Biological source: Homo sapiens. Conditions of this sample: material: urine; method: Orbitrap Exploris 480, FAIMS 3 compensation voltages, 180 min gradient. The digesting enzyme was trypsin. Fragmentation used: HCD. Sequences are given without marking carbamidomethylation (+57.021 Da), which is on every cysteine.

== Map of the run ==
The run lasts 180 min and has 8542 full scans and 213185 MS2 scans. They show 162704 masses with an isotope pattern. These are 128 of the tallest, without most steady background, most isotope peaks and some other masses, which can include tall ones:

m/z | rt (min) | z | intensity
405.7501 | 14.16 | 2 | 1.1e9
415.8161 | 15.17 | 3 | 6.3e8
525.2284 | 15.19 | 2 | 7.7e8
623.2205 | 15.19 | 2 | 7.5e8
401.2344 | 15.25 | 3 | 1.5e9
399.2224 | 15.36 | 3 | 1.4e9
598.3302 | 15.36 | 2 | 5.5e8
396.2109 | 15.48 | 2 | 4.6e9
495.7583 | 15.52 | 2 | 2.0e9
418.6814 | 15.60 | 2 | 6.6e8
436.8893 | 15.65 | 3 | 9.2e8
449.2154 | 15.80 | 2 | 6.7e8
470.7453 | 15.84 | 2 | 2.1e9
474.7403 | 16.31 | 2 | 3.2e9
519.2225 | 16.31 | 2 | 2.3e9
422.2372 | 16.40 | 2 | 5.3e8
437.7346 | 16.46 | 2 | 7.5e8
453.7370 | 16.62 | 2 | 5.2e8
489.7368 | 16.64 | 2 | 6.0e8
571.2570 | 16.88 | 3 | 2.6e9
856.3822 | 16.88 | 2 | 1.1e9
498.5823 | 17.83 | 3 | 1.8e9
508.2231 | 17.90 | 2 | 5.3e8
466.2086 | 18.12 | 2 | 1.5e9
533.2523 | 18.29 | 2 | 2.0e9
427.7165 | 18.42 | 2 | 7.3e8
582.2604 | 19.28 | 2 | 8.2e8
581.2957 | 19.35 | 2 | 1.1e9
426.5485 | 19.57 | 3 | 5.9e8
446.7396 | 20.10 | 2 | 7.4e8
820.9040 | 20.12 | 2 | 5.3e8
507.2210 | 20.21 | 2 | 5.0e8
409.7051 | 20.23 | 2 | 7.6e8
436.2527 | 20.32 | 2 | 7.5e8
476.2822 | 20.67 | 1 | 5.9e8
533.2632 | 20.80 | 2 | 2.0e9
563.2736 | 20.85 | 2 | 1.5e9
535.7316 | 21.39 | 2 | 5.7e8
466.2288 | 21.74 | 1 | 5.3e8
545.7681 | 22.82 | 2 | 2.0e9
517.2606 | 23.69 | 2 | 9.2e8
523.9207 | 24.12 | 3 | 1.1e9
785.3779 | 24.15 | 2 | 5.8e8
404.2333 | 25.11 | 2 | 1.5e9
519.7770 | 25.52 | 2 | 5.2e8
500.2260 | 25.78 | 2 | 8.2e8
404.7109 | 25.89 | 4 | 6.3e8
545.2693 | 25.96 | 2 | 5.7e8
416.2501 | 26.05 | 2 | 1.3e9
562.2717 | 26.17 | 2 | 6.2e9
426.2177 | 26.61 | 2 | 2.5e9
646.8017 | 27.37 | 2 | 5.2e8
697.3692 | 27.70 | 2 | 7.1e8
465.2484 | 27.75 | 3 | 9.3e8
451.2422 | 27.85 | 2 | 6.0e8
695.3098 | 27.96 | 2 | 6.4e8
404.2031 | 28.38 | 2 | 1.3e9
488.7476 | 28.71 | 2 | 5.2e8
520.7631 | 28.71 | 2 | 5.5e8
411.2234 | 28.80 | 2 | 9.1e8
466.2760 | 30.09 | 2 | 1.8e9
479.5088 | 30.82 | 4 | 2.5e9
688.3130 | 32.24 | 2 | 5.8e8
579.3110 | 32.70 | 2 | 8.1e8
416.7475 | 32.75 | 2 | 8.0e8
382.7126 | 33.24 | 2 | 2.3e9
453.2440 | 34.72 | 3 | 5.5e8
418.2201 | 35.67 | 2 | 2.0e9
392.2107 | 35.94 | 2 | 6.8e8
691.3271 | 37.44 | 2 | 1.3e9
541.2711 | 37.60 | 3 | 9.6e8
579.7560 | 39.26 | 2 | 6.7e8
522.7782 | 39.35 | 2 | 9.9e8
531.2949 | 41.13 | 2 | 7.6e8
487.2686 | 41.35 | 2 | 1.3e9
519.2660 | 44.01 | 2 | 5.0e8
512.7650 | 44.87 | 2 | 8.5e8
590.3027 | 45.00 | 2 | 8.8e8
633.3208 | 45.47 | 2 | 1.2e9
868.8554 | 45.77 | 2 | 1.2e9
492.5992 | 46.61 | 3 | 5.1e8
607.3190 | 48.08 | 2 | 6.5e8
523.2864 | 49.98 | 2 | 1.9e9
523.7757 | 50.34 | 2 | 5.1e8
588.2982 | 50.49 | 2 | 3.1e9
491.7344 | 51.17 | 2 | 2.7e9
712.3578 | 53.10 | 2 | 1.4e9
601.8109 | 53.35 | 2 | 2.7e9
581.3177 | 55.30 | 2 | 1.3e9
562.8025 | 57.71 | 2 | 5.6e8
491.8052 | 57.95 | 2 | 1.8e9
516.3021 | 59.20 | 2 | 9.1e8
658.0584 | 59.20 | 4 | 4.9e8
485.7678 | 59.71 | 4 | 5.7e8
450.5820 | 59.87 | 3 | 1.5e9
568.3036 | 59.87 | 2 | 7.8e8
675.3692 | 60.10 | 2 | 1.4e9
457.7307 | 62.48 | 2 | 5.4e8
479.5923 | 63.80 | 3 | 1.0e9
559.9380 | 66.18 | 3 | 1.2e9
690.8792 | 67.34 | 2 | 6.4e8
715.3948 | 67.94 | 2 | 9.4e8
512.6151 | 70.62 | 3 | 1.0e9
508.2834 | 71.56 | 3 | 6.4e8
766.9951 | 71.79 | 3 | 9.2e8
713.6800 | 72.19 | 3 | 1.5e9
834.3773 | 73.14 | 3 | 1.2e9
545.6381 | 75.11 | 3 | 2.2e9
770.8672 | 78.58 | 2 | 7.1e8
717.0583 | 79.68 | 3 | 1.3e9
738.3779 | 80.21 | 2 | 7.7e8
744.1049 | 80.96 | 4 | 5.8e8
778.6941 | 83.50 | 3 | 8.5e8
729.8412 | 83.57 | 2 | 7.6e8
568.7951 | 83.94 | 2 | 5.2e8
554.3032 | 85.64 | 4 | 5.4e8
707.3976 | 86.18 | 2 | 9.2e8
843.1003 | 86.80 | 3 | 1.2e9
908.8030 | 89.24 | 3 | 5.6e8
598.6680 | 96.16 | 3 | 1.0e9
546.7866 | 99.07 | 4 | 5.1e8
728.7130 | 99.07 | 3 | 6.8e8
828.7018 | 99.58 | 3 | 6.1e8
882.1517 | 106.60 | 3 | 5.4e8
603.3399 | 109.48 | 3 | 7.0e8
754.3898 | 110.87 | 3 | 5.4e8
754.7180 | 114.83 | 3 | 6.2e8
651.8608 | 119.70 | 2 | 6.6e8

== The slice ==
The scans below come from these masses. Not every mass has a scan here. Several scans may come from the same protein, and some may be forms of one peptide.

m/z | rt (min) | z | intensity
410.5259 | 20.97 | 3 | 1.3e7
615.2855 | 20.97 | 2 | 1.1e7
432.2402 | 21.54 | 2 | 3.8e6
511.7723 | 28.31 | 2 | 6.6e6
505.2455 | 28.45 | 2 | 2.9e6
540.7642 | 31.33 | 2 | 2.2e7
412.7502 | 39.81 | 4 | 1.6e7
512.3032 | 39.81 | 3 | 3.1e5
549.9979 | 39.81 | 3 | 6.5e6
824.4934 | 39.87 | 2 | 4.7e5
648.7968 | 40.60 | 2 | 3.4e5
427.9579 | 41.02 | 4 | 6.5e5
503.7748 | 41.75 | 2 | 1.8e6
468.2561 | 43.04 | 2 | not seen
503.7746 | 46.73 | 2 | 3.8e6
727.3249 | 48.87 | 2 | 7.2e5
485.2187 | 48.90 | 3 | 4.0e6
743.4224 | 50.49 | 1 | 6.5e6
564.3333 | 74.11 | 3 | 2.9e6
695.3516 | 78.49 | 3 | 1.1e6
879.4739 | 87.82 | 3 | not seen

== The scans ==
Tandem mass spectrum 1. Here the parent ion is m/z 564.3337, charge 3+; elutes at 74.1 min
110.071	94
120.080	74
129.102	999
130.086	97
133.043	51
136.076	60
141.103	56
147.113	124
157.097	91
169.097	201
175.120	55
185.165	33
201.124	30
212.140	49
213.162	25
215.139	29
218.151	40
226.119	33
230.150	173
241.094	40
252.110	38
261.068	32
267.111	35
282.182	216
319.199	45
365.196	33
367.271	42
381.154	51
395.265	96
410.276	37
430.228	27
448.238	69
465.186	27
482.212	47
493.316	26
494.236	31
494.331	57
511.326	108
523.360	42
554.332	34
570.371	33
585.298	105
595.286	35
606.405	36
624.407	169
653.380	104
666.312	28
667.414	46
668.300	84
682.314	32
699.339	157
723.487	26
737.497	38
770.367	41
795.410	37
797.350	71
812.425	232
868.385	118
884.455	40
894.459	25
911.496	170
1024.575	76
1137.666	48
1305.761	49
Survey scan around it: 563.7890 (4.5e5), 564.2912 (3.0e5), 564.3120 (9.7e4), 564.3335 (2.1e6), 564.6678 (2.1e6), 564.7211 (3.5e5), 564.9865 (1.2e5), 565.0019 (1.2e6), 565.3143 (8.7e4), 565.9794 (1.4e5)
What each peak is: y(1) (147.113) | y(2) (218.151) | y(3) (319.199) | y(4) (448.238) | y(5) (585.298) | y(6) (699.339) | y(7) (812.425) | y(8) (911.496) | y(9) (1024.575) | y(10) (1137.666) | y(12) (1305.761) | y(12)++ (653.380) | b(1) (157.097) | b(5) (554.332) | b(6) (667.414) | y(1)-NH3 (130.086) | y(2)-NH3 (201.124) | y(4)-H2O (430.228) | y(6)-NH3 (682.314) | y(7)-NH3 (795.410) | y(8)-NH3 (894.459) | a(1) (129.102) | a(2) (230.150) | internal-PA-CO (141.103) | internal-PA (169.097) | internal-LV-CO (185.165) | internal-LV (213.162) | internal-NH (252.110) | internal-HE (267.111) | internal-PAL (282.182) | internal-LNH (365.196) | internal-NHE (381.154) | internal-PALL (395.265) | internal-KPAL (410.276) | internal-LNHE (494.236) | internal-PALLV (494.331) | Imm-H (110.071)
Proposed sequence: [+43.0058]-ITKPALLVLNHETAK [good, 85%]; or anything else [speculative, 15%]
Source protein: Cholesteryl ester transfer protein (CETP, P11597)

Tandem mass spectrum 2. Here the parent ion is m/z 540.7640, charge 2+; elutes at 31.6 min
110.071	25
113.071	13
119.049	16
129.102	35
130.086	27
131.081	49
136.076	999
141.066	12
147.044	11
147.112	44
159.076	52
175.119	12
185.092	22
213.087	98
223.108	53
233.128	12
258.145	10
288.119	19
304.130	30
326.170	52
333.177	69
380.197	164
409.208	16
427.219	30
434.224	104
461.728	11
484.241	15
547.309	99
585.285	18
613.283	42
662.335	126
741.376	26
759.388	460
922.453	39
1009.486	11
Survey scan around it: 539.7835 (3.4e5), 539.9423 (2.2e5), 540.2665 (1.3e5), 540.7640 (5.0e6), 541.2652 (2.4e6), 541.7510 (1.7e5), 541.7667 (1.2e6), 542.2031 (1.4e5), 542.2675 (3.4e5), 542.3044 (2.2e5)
What each peak is: y(1) (147.112) | y(3) (333.177) | y(4) (434.224) | y(5) (547.309) | y(6) (662.335) | y(7) (759.388) | y(7)++ (380.197) | y(8) (922.453) | y(8)++ (461.728) | y(9) (1009.486) | b(2) (159.076) | y(1)-H2O (129.102) | y(1)-NH3 (130.086) | y(2)-H2O (258.145) | y(7)-H2O (741.376) | b(2)-H2O (141.066) | b(3)-H2O (304.130) | a(2) (131.081) | internal-PD-CO (185.092) | internal-PD (213.087) | internal-TGE (288.119) | internal-PDI (326.170) | internal-PDIT (427.219) | internal-PDITG (484.241) | internal-PDITGE (613.283) | Imm-Y (136.076)
Proposed sequence: ASYPDITGEK [firm, 99%]
Source protein: Cholesteryl ester transfer protein (CETP, P11597)

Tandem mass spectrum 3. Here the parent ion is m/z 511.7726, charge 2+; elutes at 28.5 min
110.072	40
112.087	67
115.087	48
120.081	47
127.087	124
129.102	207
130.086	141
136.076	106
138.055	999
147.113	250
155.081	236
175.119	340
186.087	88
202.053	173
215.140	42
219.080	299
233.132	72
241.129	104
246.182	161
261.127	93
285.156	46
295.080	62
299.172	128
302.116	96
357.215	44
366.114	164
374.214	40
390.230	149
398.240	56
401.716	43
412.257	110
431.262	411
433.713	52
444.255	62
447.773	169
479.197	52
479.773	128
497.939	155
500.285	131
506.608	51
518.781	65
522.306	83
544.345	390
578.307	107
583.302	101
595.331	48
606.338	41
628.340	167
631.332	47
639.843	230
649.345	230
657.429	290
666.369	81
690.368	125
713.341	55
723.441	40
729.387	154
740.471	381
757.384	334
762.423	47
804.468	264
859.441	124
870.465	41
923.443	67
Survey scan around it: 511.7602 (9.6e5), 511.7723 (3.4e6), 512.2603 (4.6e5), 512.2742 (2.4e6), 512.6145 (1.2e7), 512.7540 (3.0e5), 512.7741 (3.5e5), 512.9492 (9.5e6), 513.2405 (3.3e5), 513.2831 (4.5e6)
What each peak is: y(1) (147.113) | y(2) (246.182) | y(4) (431.262) | y(5) (544.345) | y(6) (657.429) | y(7) (804.468) | b(2) (219.080) | b(3) (366.114) | b(4) (479.197) | y(1)-H2O (129.102) | y(1)-NH3 (130.086) | y(3)-NH3 (357.215) | y(7)-CH4SO (740.471) | b(2)-CH4SO (155.081) | b(3)-CH4SO (302.116) | precursor-CH4SO++ (479.773) | internal-GQV (285.156) | internal-LGQ (299.172) | internal-M[+15.9949]LL (374.214) | internal-LGQV (398.240) | internal-LLGQ (412.257)
Proposed sequence: AM[+15.9949]M[+15.9949]LLGQVK [firm, 99%]
Source protein: Cholesteryl ester transfer protein (CETP, P11597)
Another precursor seems to contribute: TRLEQEIATYRR/3 at m/z 512.61, with y(1) (175.119) | b(4) (500.285) | y(4) (595.331) | b(5) (628.340) | y(5) (666.369) | b(6) (757.384) | b(7) (870.465)

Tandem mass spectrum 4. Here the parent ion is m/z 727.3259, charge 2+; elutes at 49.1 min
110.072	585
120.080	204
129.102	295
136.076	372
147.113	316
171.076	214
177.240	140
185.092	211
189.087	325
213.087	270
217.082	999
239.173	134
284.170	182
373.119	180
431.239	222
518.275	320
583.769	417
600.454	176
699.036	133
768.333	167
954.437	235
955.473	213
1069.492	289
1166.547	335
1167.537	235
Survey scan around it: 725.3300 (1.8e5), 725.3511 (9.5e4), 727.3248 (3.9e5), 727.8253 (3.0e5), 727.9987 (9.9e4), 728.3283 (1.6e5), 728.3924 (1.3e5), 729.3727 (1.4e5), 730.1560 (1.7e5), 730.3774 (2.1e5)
What each peak is: y(1) (147.113) | y(2) (284.170) | y(3) (431.239) | y(4) (518.275) | y(7) (954.437) | y(8) (1069.492) | y(9) (1166.547) | y(9)++ (583.769) | b(2) (217.082) | y(1)-H2O (129.102) | a(2) (189.087) | internal-PD-CO (185.092) | internal-PD (213.087) | internal-PDC (373.119) | Imm-H (110.072) | Imm-F (120.080) | Imm-Y (136.076)
Proposed sequence: TDAPDCYLSFHK [firm, 99%]
Source protein: Cholesteryl ester transfer protein (CETP, P11597)

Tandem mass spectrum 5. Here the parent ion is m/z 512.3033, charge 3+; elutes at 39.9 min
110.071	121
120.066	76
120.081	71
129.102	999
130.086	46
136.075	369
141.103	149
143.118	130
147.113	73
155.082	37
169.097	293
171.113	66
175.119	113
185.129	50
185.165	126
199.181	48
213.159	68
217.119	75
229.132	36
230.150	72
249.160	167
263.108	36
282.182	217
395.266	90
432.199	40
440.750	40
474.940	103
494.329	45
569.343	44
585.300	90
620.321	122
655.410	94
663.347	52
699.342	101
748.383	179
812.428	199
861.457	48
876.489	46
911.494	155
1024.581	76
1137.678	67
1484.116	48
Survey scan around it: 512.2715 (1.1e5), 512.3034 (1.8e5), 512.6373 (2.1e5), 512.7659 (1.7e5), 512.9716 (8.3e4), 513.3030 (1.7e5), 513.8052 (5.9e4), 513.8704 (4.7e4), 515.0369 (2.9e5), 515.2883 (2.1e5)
Against scan 1, this peptide measures about 156.09 Da lighter. Shared peaks include that scan's y(1), y(5), y(6), y(7), y(8) and y(9).
What each peak is: y(1) (147.113) | y(5) (585.300) | y(6) (699.342) | y(7) (812.428) | y(8) (911.494) | y(9) (1024.581) | b(2) (230.150) | y(1)-H2O (129.102) | y(1)-NH3 (130.086) | internal-PAL (282.182) | internal-PALL (395.266) | Imm-H (110.071)
Proposed sequence: TKPALLVLNHETAK [firm, 99%]
Source protein: Cholesteryl ester transfer protein (CETP, P11597)

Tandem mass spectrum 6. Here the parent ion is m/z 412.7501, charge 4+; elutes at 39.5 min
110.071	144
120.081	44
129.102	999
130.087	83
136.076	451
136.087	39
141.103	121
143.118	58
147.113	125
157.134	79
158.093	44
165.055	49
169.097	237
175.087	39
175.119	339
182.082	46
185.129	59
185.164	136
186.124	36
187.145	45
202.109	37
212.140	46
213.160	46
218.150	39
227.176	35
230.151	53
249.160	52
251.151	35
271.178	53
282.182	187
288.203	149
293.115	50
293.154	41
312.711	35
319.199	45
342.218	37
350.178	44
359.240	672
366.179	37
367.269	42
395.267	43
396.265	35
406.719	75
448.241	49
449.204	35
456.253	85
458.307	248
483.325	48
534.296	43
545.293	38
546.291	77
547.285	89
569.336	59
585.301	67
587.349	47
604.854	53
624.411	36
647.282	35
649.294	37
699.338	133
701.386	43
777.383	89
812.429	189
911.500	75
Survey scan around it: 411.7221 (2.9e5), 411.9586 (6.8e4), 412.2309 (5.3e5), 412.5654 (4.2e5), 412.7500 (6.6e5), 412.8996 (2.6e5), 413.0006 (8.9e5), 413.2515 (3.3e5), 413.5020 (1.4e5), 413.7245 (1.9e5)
Compared with scan 1, this peptide measures about 43.01 Da lighter. Recurring here: that scan's y(1), y(2), y(3), y(4), y(5), y(6), y(7) and y(8). Shifted by that mass: that scan's b(6) to 624.411.
What each peak is: y(1) (147.113) | y(2) (218.150) | y(3) (319.199) | y(4) (448.241) | y(5) (585.301) | y(5)++ (293.154) | y(6) (699.338) | y(6)++ (350.178) | y(7) (812.429) | y(7)++ (406.719) | y(8) (911.500) | y(8)++ (456.253) | y(10)++ (569.336) | y(11)++ (604.854) | b(6) (624.411) | b(6)++ (312.711) | y(1)-H2O (129.102) | y(1)-NH3 (130.087) | a(2) (187.145) | internal-PAL (282.182) | internal-PALL (395.267) | Imm-H (110.071)
Proposed sequence: ITKPALLVLNHETAK [firm, 99%]
Source protein: Cholesteryl ester transfer protein (CETP, P11597)

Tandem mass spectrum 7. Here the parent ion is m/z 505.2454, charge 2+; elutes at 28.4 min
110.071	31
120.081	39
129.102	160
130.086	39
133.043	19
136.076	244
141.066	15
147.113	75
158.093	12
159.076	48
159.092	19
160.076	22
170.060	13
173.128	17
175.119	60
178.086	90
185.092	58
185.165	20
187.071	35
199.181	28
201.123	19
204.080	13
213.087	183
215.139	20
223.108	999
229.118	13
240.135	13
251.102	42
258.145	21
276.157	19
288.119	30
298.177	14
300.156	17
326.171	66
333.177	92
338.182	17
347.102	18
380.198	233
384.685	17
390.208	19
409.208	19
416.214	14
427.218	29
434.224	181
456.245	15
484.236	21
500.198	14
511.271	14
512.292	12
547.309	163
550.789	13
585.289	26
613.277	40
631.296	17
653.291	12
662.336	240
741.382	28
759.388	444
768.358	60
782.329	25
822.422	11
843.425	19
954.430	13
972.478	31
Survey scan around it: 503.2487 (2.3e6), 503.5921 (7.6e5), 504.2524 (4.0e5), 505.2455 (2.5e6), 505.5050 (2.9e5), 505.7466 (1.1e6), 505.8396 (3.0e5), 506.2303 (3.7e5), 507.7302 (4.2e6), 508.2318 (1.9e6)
Against scan 2, the neutral mass is about 71.04 Da lighter. Recurring here: that scan's y(1), y(3), y(4), y(5), y(6), y(7) and y(7)++.
What each peak is: y(1) (147.113) | y(2) (276.157) | y(3) (333.177) | y(4) (434.224) | y(5) (547.309) | y(6) (662.336) | y(7) (759.388) | y(7)++ (380.198) | b(2) (251.102) | y(1)-H2O (129.102) | y(1)-NH3 (130.086) | y(2)-H2O (258.145) | y(4)-H2O (416.214) | y(7)-H2O (741.382) | a(2) (223.108) | internal-TG-H2O (141.066) | internal-TG (159.076) | internal-PD-CO (185.092) | internal-GE (187.071) | internal-DI-CO (201.123) | internal-PD (213.087) | internal-IT (215.139) | internal-DI (229.118) | internal-TGE (288.119) | internal-PDI (326.171) | internal-PDIT (427.218) | Imm-Y (136.076)
Proposed sequence: SYPDITGEK [firm, 99%]
Source protein: Cholesteryl ester transfer protein (CETP, P11597)

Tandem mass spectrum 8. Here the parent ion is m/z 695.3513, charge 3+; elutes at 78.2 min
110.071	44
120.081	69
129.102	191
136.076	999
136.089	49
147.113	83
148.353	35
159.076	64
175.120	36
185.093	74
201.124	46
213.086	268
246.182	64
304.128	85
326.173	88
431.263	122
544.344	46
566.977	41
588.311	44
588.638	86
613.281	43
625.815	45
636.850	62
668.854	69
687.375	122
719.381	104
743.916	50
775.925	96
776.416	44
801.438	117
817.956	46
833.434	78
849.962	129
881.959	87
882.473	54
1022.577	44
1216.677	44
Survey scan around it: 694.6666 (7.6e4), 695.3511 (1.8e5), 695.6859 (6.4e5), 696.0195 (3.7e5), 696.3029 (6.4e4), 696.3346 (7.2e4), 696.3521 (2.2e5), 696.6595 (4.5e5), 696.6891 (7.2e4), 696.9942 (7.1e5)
Relative to scan 3, this peptide measures about 1061.50 Da heavier. Recurring here: scan 3's y(1), y(2), y(4) and y(5).
What each peak is: y(1) (147.113) | y(2) (246.182) | y(4) (431.263) | y(5) (544.344) | y(12)++ (668.854) | y(13)++ (719.381) | y(14)++ (775.925) | y(15)++ (833.434) | y(16)++ (881.959) | y(16)+++ (588.311) | b(2) (159.076) | y(1)-H2O (129.102) | y(12)-CH4SO++ (636.850) | y(13)-CH4SO++ (687.375) | y(14)-CH4SO++ (743.916) | y(15)-CH4SO++ (801.438) | y(16)-CH4SO++ (849.962) | b(3)-H2O (304.128) | internal-PD-CO (185.093) | internal-PD (213.086) | internal-PDI (326.173) | internal-PDITGE (613.281) | Imm-Y (136.076)
Proposed sequence: ASYPDITGEKAM[+15.9949]M[+15.9949]LLGQVK [firm, 99%]
Source protein: Cholesteryl ester transfer protein (CETP, P11597)

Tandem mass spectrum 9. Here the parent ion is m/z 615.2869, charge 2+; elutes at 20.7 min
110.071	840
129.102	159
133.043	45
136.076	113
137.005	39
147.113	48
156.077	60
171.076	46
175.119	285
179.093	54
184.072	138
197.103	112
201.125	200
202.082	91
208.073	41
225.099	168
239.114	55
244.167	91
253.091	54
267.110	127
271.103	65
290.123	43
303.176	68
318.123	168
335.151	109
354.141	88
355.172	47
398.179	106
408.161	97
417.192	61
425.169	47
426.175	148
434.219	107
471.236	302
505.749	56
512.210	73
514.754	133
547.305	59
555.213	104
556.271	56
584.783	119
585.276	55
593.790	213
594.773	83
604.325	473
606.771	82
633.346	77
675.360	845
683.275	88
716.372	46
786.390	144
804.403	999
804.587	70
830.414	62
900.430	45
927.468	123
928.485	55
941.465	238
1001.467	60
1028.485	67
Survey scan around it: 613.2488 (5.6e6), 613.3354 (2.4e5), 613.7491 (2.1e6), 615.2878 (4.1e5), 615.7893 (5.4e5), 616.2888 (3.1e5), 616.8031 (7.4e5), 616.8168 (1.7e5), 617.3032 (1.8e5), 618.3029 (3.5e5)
What each peak is: y(1) (175.119) | y(2) (335.151) | y(3) (434.219) | y(4) (547.305) | y(5) (604.325) | y(6) (675.360) | y(7) (804.403) | y(8) (941.465) | y(8)++ (471.236) | y(9) (1028.485) | y(9)++ (514.754) | b(2) (202.082) | b(4) (426.175) | b(5) (555.213) | b(7) (683.275) | y(2)-NH3 (318.123) | y(3)-NH3 (417.192) | y(7)-H2O (786.390) | y(9)-H2O++ (505.749) | y(10)-H2O++ (556.271) | b(2)-H2O (184.072) | b(3)-H2O (271.103) | b(4)-H2O (408.161) | a(4) (398.179) | precursor-NH3++ (606.771) | internal-SH-CO (197.103) | internal-SH (225.099) | internal-HE-CO (239.114) | internal-HE (267.110) | internal-SHE (354.141) | Imm-H (110.071) | Imm-C(cam) (133.043)
Proposed sequence: [+43.0058]-GTSHEAGIVCR [good, 90%]
Source protein: Cholesteryl ester transfer protein (CETP, P11597)

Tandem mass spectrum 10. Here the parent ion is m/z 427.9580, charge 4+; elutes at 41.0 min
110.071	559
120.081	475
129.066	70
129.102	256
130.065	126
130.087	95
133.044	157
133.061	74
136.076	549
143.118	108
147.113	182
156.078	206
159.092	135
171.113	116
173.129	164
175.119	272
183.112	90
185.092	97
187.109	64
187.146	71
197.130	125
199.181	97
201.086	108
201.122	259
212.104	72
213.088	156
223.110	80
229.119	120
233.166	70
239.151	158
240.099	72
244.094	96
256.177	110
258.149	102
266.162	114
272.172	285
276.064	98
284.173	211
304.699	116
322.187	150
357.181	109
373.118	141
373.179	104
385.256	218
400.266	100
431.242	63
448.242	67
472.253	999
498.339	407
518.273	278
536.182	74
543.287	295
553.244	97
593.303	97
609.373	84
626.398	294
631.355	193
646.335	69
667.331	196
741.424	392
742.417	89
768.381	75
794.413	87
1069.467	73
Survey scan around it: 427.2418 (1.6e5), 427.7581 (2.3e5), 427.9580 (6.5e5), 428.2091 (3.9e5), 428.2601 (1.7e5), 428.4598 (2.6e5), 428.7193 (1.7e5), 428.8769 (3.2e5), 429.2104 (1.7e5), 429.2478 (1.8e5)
Against scan 4, the neutral mass is about 255.17 Da heavier. The peaks in common include that scan's y(1), y(2), y(3) and y(4). Moved by the same mass: that scan's b(2) to 472.253 (b(4) here).
What each peak is: y(1) (147.113) | y(2) (284.173) | y(3) (431.242) | y(4) (518.273) | y(5) (631.355) | y(6) (794.413) | y(8) (1069.467) | b(2) (256.177) | b(4) (472.253) | b(5) (543.287) | y(1)-H2O (129.102) | y(1)-NH3 (130.087) | y(2)-H2O (266.162) | b(2)-NH3 (239.151) | b(2)-NH3++ (120.081) | internal-PDC (373.118) | internal-PDCY (536.182) | Imm-H (110.071) | Imm-C(cam) (133.044) | Imm-Y (136.076)
Proposed sequence: VRTDAPDCYLSFHK [firm, 99%]
Source protein: Cholesteryl ester transfer protein (CETP, P11597)

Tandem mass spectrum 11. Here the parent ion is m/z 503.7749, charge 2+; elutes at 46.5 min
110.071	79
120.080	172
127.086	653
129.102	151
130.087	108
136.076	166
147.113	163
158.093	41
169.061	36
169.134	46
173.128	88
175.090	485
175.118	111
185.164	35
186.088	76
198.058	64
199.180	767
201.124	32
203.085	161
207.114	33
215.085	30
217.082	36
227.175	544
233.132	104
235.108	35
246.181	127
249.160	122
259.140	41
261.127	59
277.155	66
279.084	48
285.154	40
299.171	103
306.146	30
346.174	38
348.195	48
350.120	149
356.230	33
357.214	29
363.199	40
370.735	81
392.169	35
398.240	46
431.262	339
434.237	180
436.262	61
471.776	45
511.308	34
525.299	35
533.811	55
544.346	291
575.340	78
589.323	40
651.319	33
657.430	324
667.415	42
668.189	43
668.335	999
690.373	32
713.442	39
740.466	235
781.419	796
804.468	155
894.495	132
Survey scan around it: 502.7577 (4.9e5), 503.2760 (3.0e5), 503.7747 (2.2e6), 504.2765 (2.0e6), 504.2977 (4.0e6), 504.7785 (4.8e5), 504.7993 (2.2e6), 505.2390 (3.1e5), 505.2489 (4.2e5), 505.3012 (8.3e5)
Compared with scan 3, the neutral mass is about 16.00 Da lighter. The peaks in common include scan 3's y(1), y(2), y(4), y(5), y(6) and y(7). Moved by the same mass: scan 3's b(2) to 203.085, b(3) to 350.120.
What each peak is: y(1) (147.113) | y(2) (246.181) | y(4) (431.262) | y(5) (544.346) | y(6) (657.430) | y(7) (804.468) | b(2) (203.085) | b(3) (350.120) | y(1)-H2O (129.102) | y(1)-NH3 (130.087) | y(3)-H2O (356.230) | y(3)-NH3 (357.214) | y(7)-CH4SO (740.466) | a(2) (175.090) | precursor-CH4SO++ (471.776) | internal-GQV (285.154) | internal-LGQ (299.171) | internal-MM[+15.9949]L (392.169) | internal-LGQV (398.240)
Proposed sequence: AMM[+15.9949]LLGQVK [firm, 99%]
Source protein: Cholesteryl ester transfer protein (CETP, P11597)

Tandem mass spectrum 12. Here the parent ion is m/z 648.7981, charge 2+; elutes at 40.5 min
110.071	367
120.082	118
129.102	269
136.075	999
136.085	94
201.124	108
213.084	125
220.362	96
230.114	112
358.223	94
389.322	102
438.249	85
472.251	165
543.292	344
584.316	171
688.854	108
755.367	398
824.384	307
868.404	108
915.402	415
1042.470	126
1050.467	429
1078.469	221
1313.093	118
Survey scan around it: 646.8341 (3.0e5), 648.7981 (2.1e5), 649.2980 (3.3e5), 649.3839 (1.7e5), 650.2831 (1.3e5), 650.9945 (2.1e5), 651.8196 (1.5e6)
What each peak is: b(4) (472.251) | b(5) (543.292) | b(7) (755.367) | b(8) (915.402) | b(9) (1078.469) | y(2)-H2O (201.124) | a(9) (1050.467) | Imm-Y (136.075)
Proposed sequence: VRTDAPDCYLS [firm, 99%]
Source protein: Cholesteryl ester transfer protein (CETP, P11597)

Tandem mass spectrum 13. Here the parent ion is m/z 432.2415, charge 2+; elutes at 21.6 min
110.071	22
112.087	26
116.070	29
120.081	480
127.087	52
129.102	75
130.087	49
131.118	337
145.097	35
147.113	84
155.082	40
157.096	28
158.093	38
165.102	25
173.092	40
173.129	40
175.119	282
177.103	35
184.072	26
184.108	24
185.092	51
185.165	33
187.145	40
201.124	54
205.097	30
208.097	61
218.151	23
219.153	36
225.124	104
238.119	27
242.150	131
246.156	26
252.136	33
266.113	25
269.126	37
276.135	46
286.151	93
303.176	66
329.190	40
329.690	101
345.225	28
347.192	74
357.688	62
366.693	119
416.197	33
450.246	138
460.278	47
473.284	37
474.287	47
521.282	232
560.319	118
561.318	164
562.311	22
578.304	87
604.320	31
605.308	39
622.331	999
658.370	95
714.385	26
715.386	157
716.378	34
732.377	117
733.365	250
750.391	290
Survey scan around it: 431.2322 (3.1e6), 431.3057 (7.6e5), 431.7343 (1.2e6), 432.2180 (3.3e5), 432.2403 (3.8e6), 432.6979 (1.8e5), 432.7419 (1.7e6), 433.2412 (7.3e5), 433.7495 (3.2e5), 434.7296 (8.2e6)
What each peak is: y(1) (175.119) | y(2) (303.176) | y(3) (450.246) | y(4) (521.282) | y(5) (622.331) | y(6) (750.391) | b(2) (242.150) | y(1)-NH3 (158.093) | y(2)-NH3 (286.151) | y(5)-H2O (604.320) | y(5)-NH3 (605.308) | y(6)-H2O (732.377) | y(6)-NH3 (733.365) | y(6)-H2O++ (366.693) | b(2)-NH3 (225.124) | internal-TA-CO (145.097) | internal-TA-H2O (155.082) | internal-TA (173.092) | internal-FQ (276.135) | Imm-R-NH3 (112.087) | Imm-F (120.081)
Proposed sequence: IQTAFQR [firm, 99%]
Source protein: Cholesteryl ester transfer protein (CETP, P11597)

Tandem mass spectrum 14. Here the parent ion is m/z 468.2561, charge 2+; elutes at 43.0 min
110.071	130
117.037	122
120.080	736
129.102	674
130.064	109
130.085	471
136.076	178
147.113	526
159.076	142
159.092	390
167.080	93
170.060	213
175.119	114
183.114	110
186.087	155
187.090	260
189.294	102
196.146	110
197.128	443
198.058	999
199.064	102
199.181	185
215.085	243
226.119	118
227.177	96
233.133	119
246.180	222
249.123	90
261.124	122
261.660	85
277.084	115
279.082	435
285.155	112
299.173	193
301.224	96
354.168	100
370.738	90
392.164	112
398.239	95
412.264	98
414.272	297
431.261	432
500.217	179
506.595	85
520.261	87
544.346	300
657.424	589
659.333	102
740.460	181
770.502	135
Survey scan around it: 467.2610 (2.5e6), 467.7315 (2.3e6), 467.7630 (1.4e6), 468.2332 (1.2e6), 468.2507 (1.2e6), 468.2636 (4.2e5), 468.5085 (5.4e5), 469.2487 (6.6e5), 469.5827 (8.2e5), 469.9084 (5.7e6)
Compared with scan 11, the neutral mass is about 71.04 Da lighter. The peaks in common include that scan's y(1), y(2), y(4), y(5) and y(6). Shifted by that mass: scan 11's b(3) to 279.082 (b(2) here).
What each peak is: y(1) (147.113) | y(2) (246.180) | y(4) (431.261) | y(5) (544.346) | y(6) (657.424) | b(2) (279.082) | b(3) (392.164) | y(1)-H2O (129.102) | y(1)-NH3 (130.085) | b(2)-CH4SO (215.085) | internal-GQV (285.155) | internal-LGQV (398.239)
Proposed sequence: M[+15.9949]MLLGQVK [tentative, 55%]; or MM[+15.9949]LLGQVK [tentative, 40%]
Localization is not certain.
Source protein: Cholesteryl ester transfer protein (CETP, P11597)

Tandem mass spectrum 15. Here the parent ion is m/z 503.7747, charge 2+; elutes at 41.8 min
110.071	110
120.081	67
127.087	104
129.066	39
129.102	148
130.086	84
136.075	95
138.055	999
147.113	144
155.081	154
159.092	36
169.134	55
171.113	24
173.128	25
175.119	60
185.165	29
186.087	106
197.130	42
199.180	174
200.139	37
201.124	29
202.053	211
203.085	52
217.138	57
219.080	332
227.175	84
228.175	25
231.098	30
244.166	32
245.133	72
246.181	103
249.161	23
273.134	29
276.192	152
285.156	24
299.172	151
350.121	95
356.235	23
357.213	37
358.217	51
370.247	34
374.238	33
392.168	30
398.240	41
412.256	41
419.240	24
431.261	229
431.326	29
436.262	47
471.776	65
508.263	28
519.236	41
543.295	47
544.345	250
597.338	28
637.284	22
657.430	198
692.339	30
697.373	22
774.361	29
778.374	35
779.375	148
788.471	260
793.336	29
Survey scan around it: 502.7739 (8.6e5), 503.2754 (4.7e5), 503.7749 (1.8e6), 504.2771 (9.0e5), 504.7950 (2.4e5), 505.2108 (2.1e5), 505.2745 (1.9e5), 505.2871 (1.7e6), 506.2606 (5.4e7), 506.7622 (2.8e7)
The same precursor as scan 11, but 5 min earlier. A modification may sit on another residue here, which would move the fragments between the two sites. Shared peaks include scan 11's b(3), y(1), y(2), y(4), y(5) and y(6).
What each peak is: y(1) (147.113) | y(2) (246.181) | y(3) (374.238) | y(4) (431.261) | y(5) (544.345) | y(6) (657.430) | y(7) (788.471) | b(2) (219.080) | b(3) (350.121) | y(1)-H2O (129.102) | y(1)-NH3 (130.086) | y(3)-NH3 (357.213) | b(2)-CH4SO (155.081) | b(7)-CH4SO (697.373) | precursor-CH4SO++ (471.776) | internal-GQV (285.156) | internal-LGQ (299.172) | internal-MLL (358.217) | internal-M[+15.9949]ML (392.168) | internal-LGQV (398.240) | internal-LLGQ (412.256)
Proposed sequence: AM[+15.9949]MLLGQVK [firm, 99%]
Source protein: Cholesteryl ester transfer protein (CETP, P11597)

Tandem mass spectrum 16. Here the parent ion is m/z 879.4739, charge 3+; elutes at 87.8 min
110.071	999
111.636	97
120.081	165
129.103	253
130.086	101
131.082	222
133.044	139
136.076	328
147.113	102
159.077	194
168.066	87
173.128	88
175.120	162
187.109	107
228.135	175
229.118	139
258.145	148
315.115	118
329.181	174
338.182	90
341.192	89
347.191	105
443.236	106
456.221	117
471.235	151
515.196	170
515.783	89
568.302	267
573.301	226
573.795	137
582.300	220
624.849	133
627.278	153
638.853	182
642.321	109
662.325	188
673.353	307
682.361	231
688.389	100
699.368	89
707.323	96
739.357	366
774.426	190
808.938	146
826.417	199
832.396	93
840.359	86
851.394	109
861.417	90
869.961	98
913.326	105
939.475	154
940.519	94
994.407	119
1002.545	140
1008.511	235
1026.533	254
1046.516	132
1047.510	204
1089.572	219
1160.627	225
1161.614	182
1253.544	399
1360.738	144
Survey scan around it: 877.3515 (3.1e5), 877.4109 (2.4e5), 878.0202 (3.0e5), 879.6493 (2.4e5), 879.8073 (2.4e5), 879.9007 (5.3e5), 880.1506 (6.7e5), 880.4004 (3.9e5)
What each peak is: y(1) (147.113) | y(3) (347.191) | y(6) (688.389) | y(9) (1002.545) | y(10) (1089.572) | y(11) (1160.627) | y(13) (1360.738) | b(4) (471.235) | b(7) (826.417) | b(9) (1026.533) | b(10)++ (582.300) | b(11)++ (638.853) | b(12)++ (682.361) | b(14)++ (774.426) | y(1)-H2O (129.103) | y(1)-NH3 (130.086) | y(3)-H2O (329.181) | b(9)-H2O (1008.511) | b(10)-H2O++ (573.301) | b(10)-NH3++ (573.795) | b(12)-H2O++ (673.353) | b(15)-H2O++ (808.938) | internal-AS-CO (131.082) | internal-AS (159.077) | internal-NI (228.135) | internal-VE (229.118) | internal-ISH (338.182) | Imm-H (110.071) | Imm-Y (136.076)
Proposed sequence: YGLHNIQISHLSIASSQVELVEAK [firm, 99%]
Source protein: Cholesteryl ester transfer protein (CETP, P11597)

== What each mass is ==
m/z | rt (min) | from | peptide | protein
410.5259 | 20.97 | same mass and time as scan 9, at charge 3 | [+43.0058]-GTSHEAGIVCR | CETP
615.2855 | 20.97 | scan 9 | [+43.0058]-GTSHEAGIVCR | CETP
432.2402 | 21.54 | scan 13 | IQTAFQR | CETP
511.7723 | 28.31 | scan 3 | AM[+15.9949]M[+15.9949]LLGQVK | CETP
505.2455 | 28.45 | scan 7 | SYPDITGEK | CETP
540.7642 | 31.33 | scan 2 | ASYPDITGEK | CETP
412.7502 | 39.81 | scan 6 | ITKPALLVLNHETAK | CETP
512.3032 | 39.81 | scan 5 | TKPALLVLNHETAK | CETP
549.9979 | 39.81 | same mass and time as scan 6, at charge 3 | ITKPALLVLNHETAK | CETP
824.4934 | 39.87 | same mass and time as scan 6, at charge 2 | ITKPALLVLNHETAK | CETP
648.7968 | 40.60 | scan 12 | VRTDAPDCYLS | CETP
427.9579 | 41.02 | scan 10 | VRTDAPDCYLSFHK | CETP
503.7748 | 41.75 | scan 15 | AM[+15.9949]MLLGQVK | CETP
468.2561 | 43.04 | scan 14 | M[+15.9949]MLLGQVK (site uncertain) | CETP
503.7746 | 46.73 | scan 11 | AMM[+15.9949]LLGQVK | CETP
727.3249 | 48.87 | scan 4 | TDAPDCYLSFHK | CETP
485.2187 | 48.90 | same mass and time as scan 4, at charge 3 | TDAPDCYLSFHK | CETP
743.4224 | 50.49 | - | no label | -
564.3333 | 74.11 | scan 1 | [+43.0058]-ITKPALLVLNHETAK | CETP
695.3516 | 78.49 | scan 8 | ASYPDITGEKAM[+15.9949]M[+15.9949]LLGQVK | CETP
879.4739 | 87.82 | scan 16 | YGLHNIQISHLSIASSQVELVEAK | CETP

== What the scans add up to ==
- Scans 1, 2, 3, 4, 5, 6, 7, 8, 9, 10, 11, 12, 13, 14, 15 and 16: 13 peptides of Cholesteryl ester transfer protein (CETP, P11597). These scans cover residues 21-46, 48-97 and 153-166 of its 493 residues.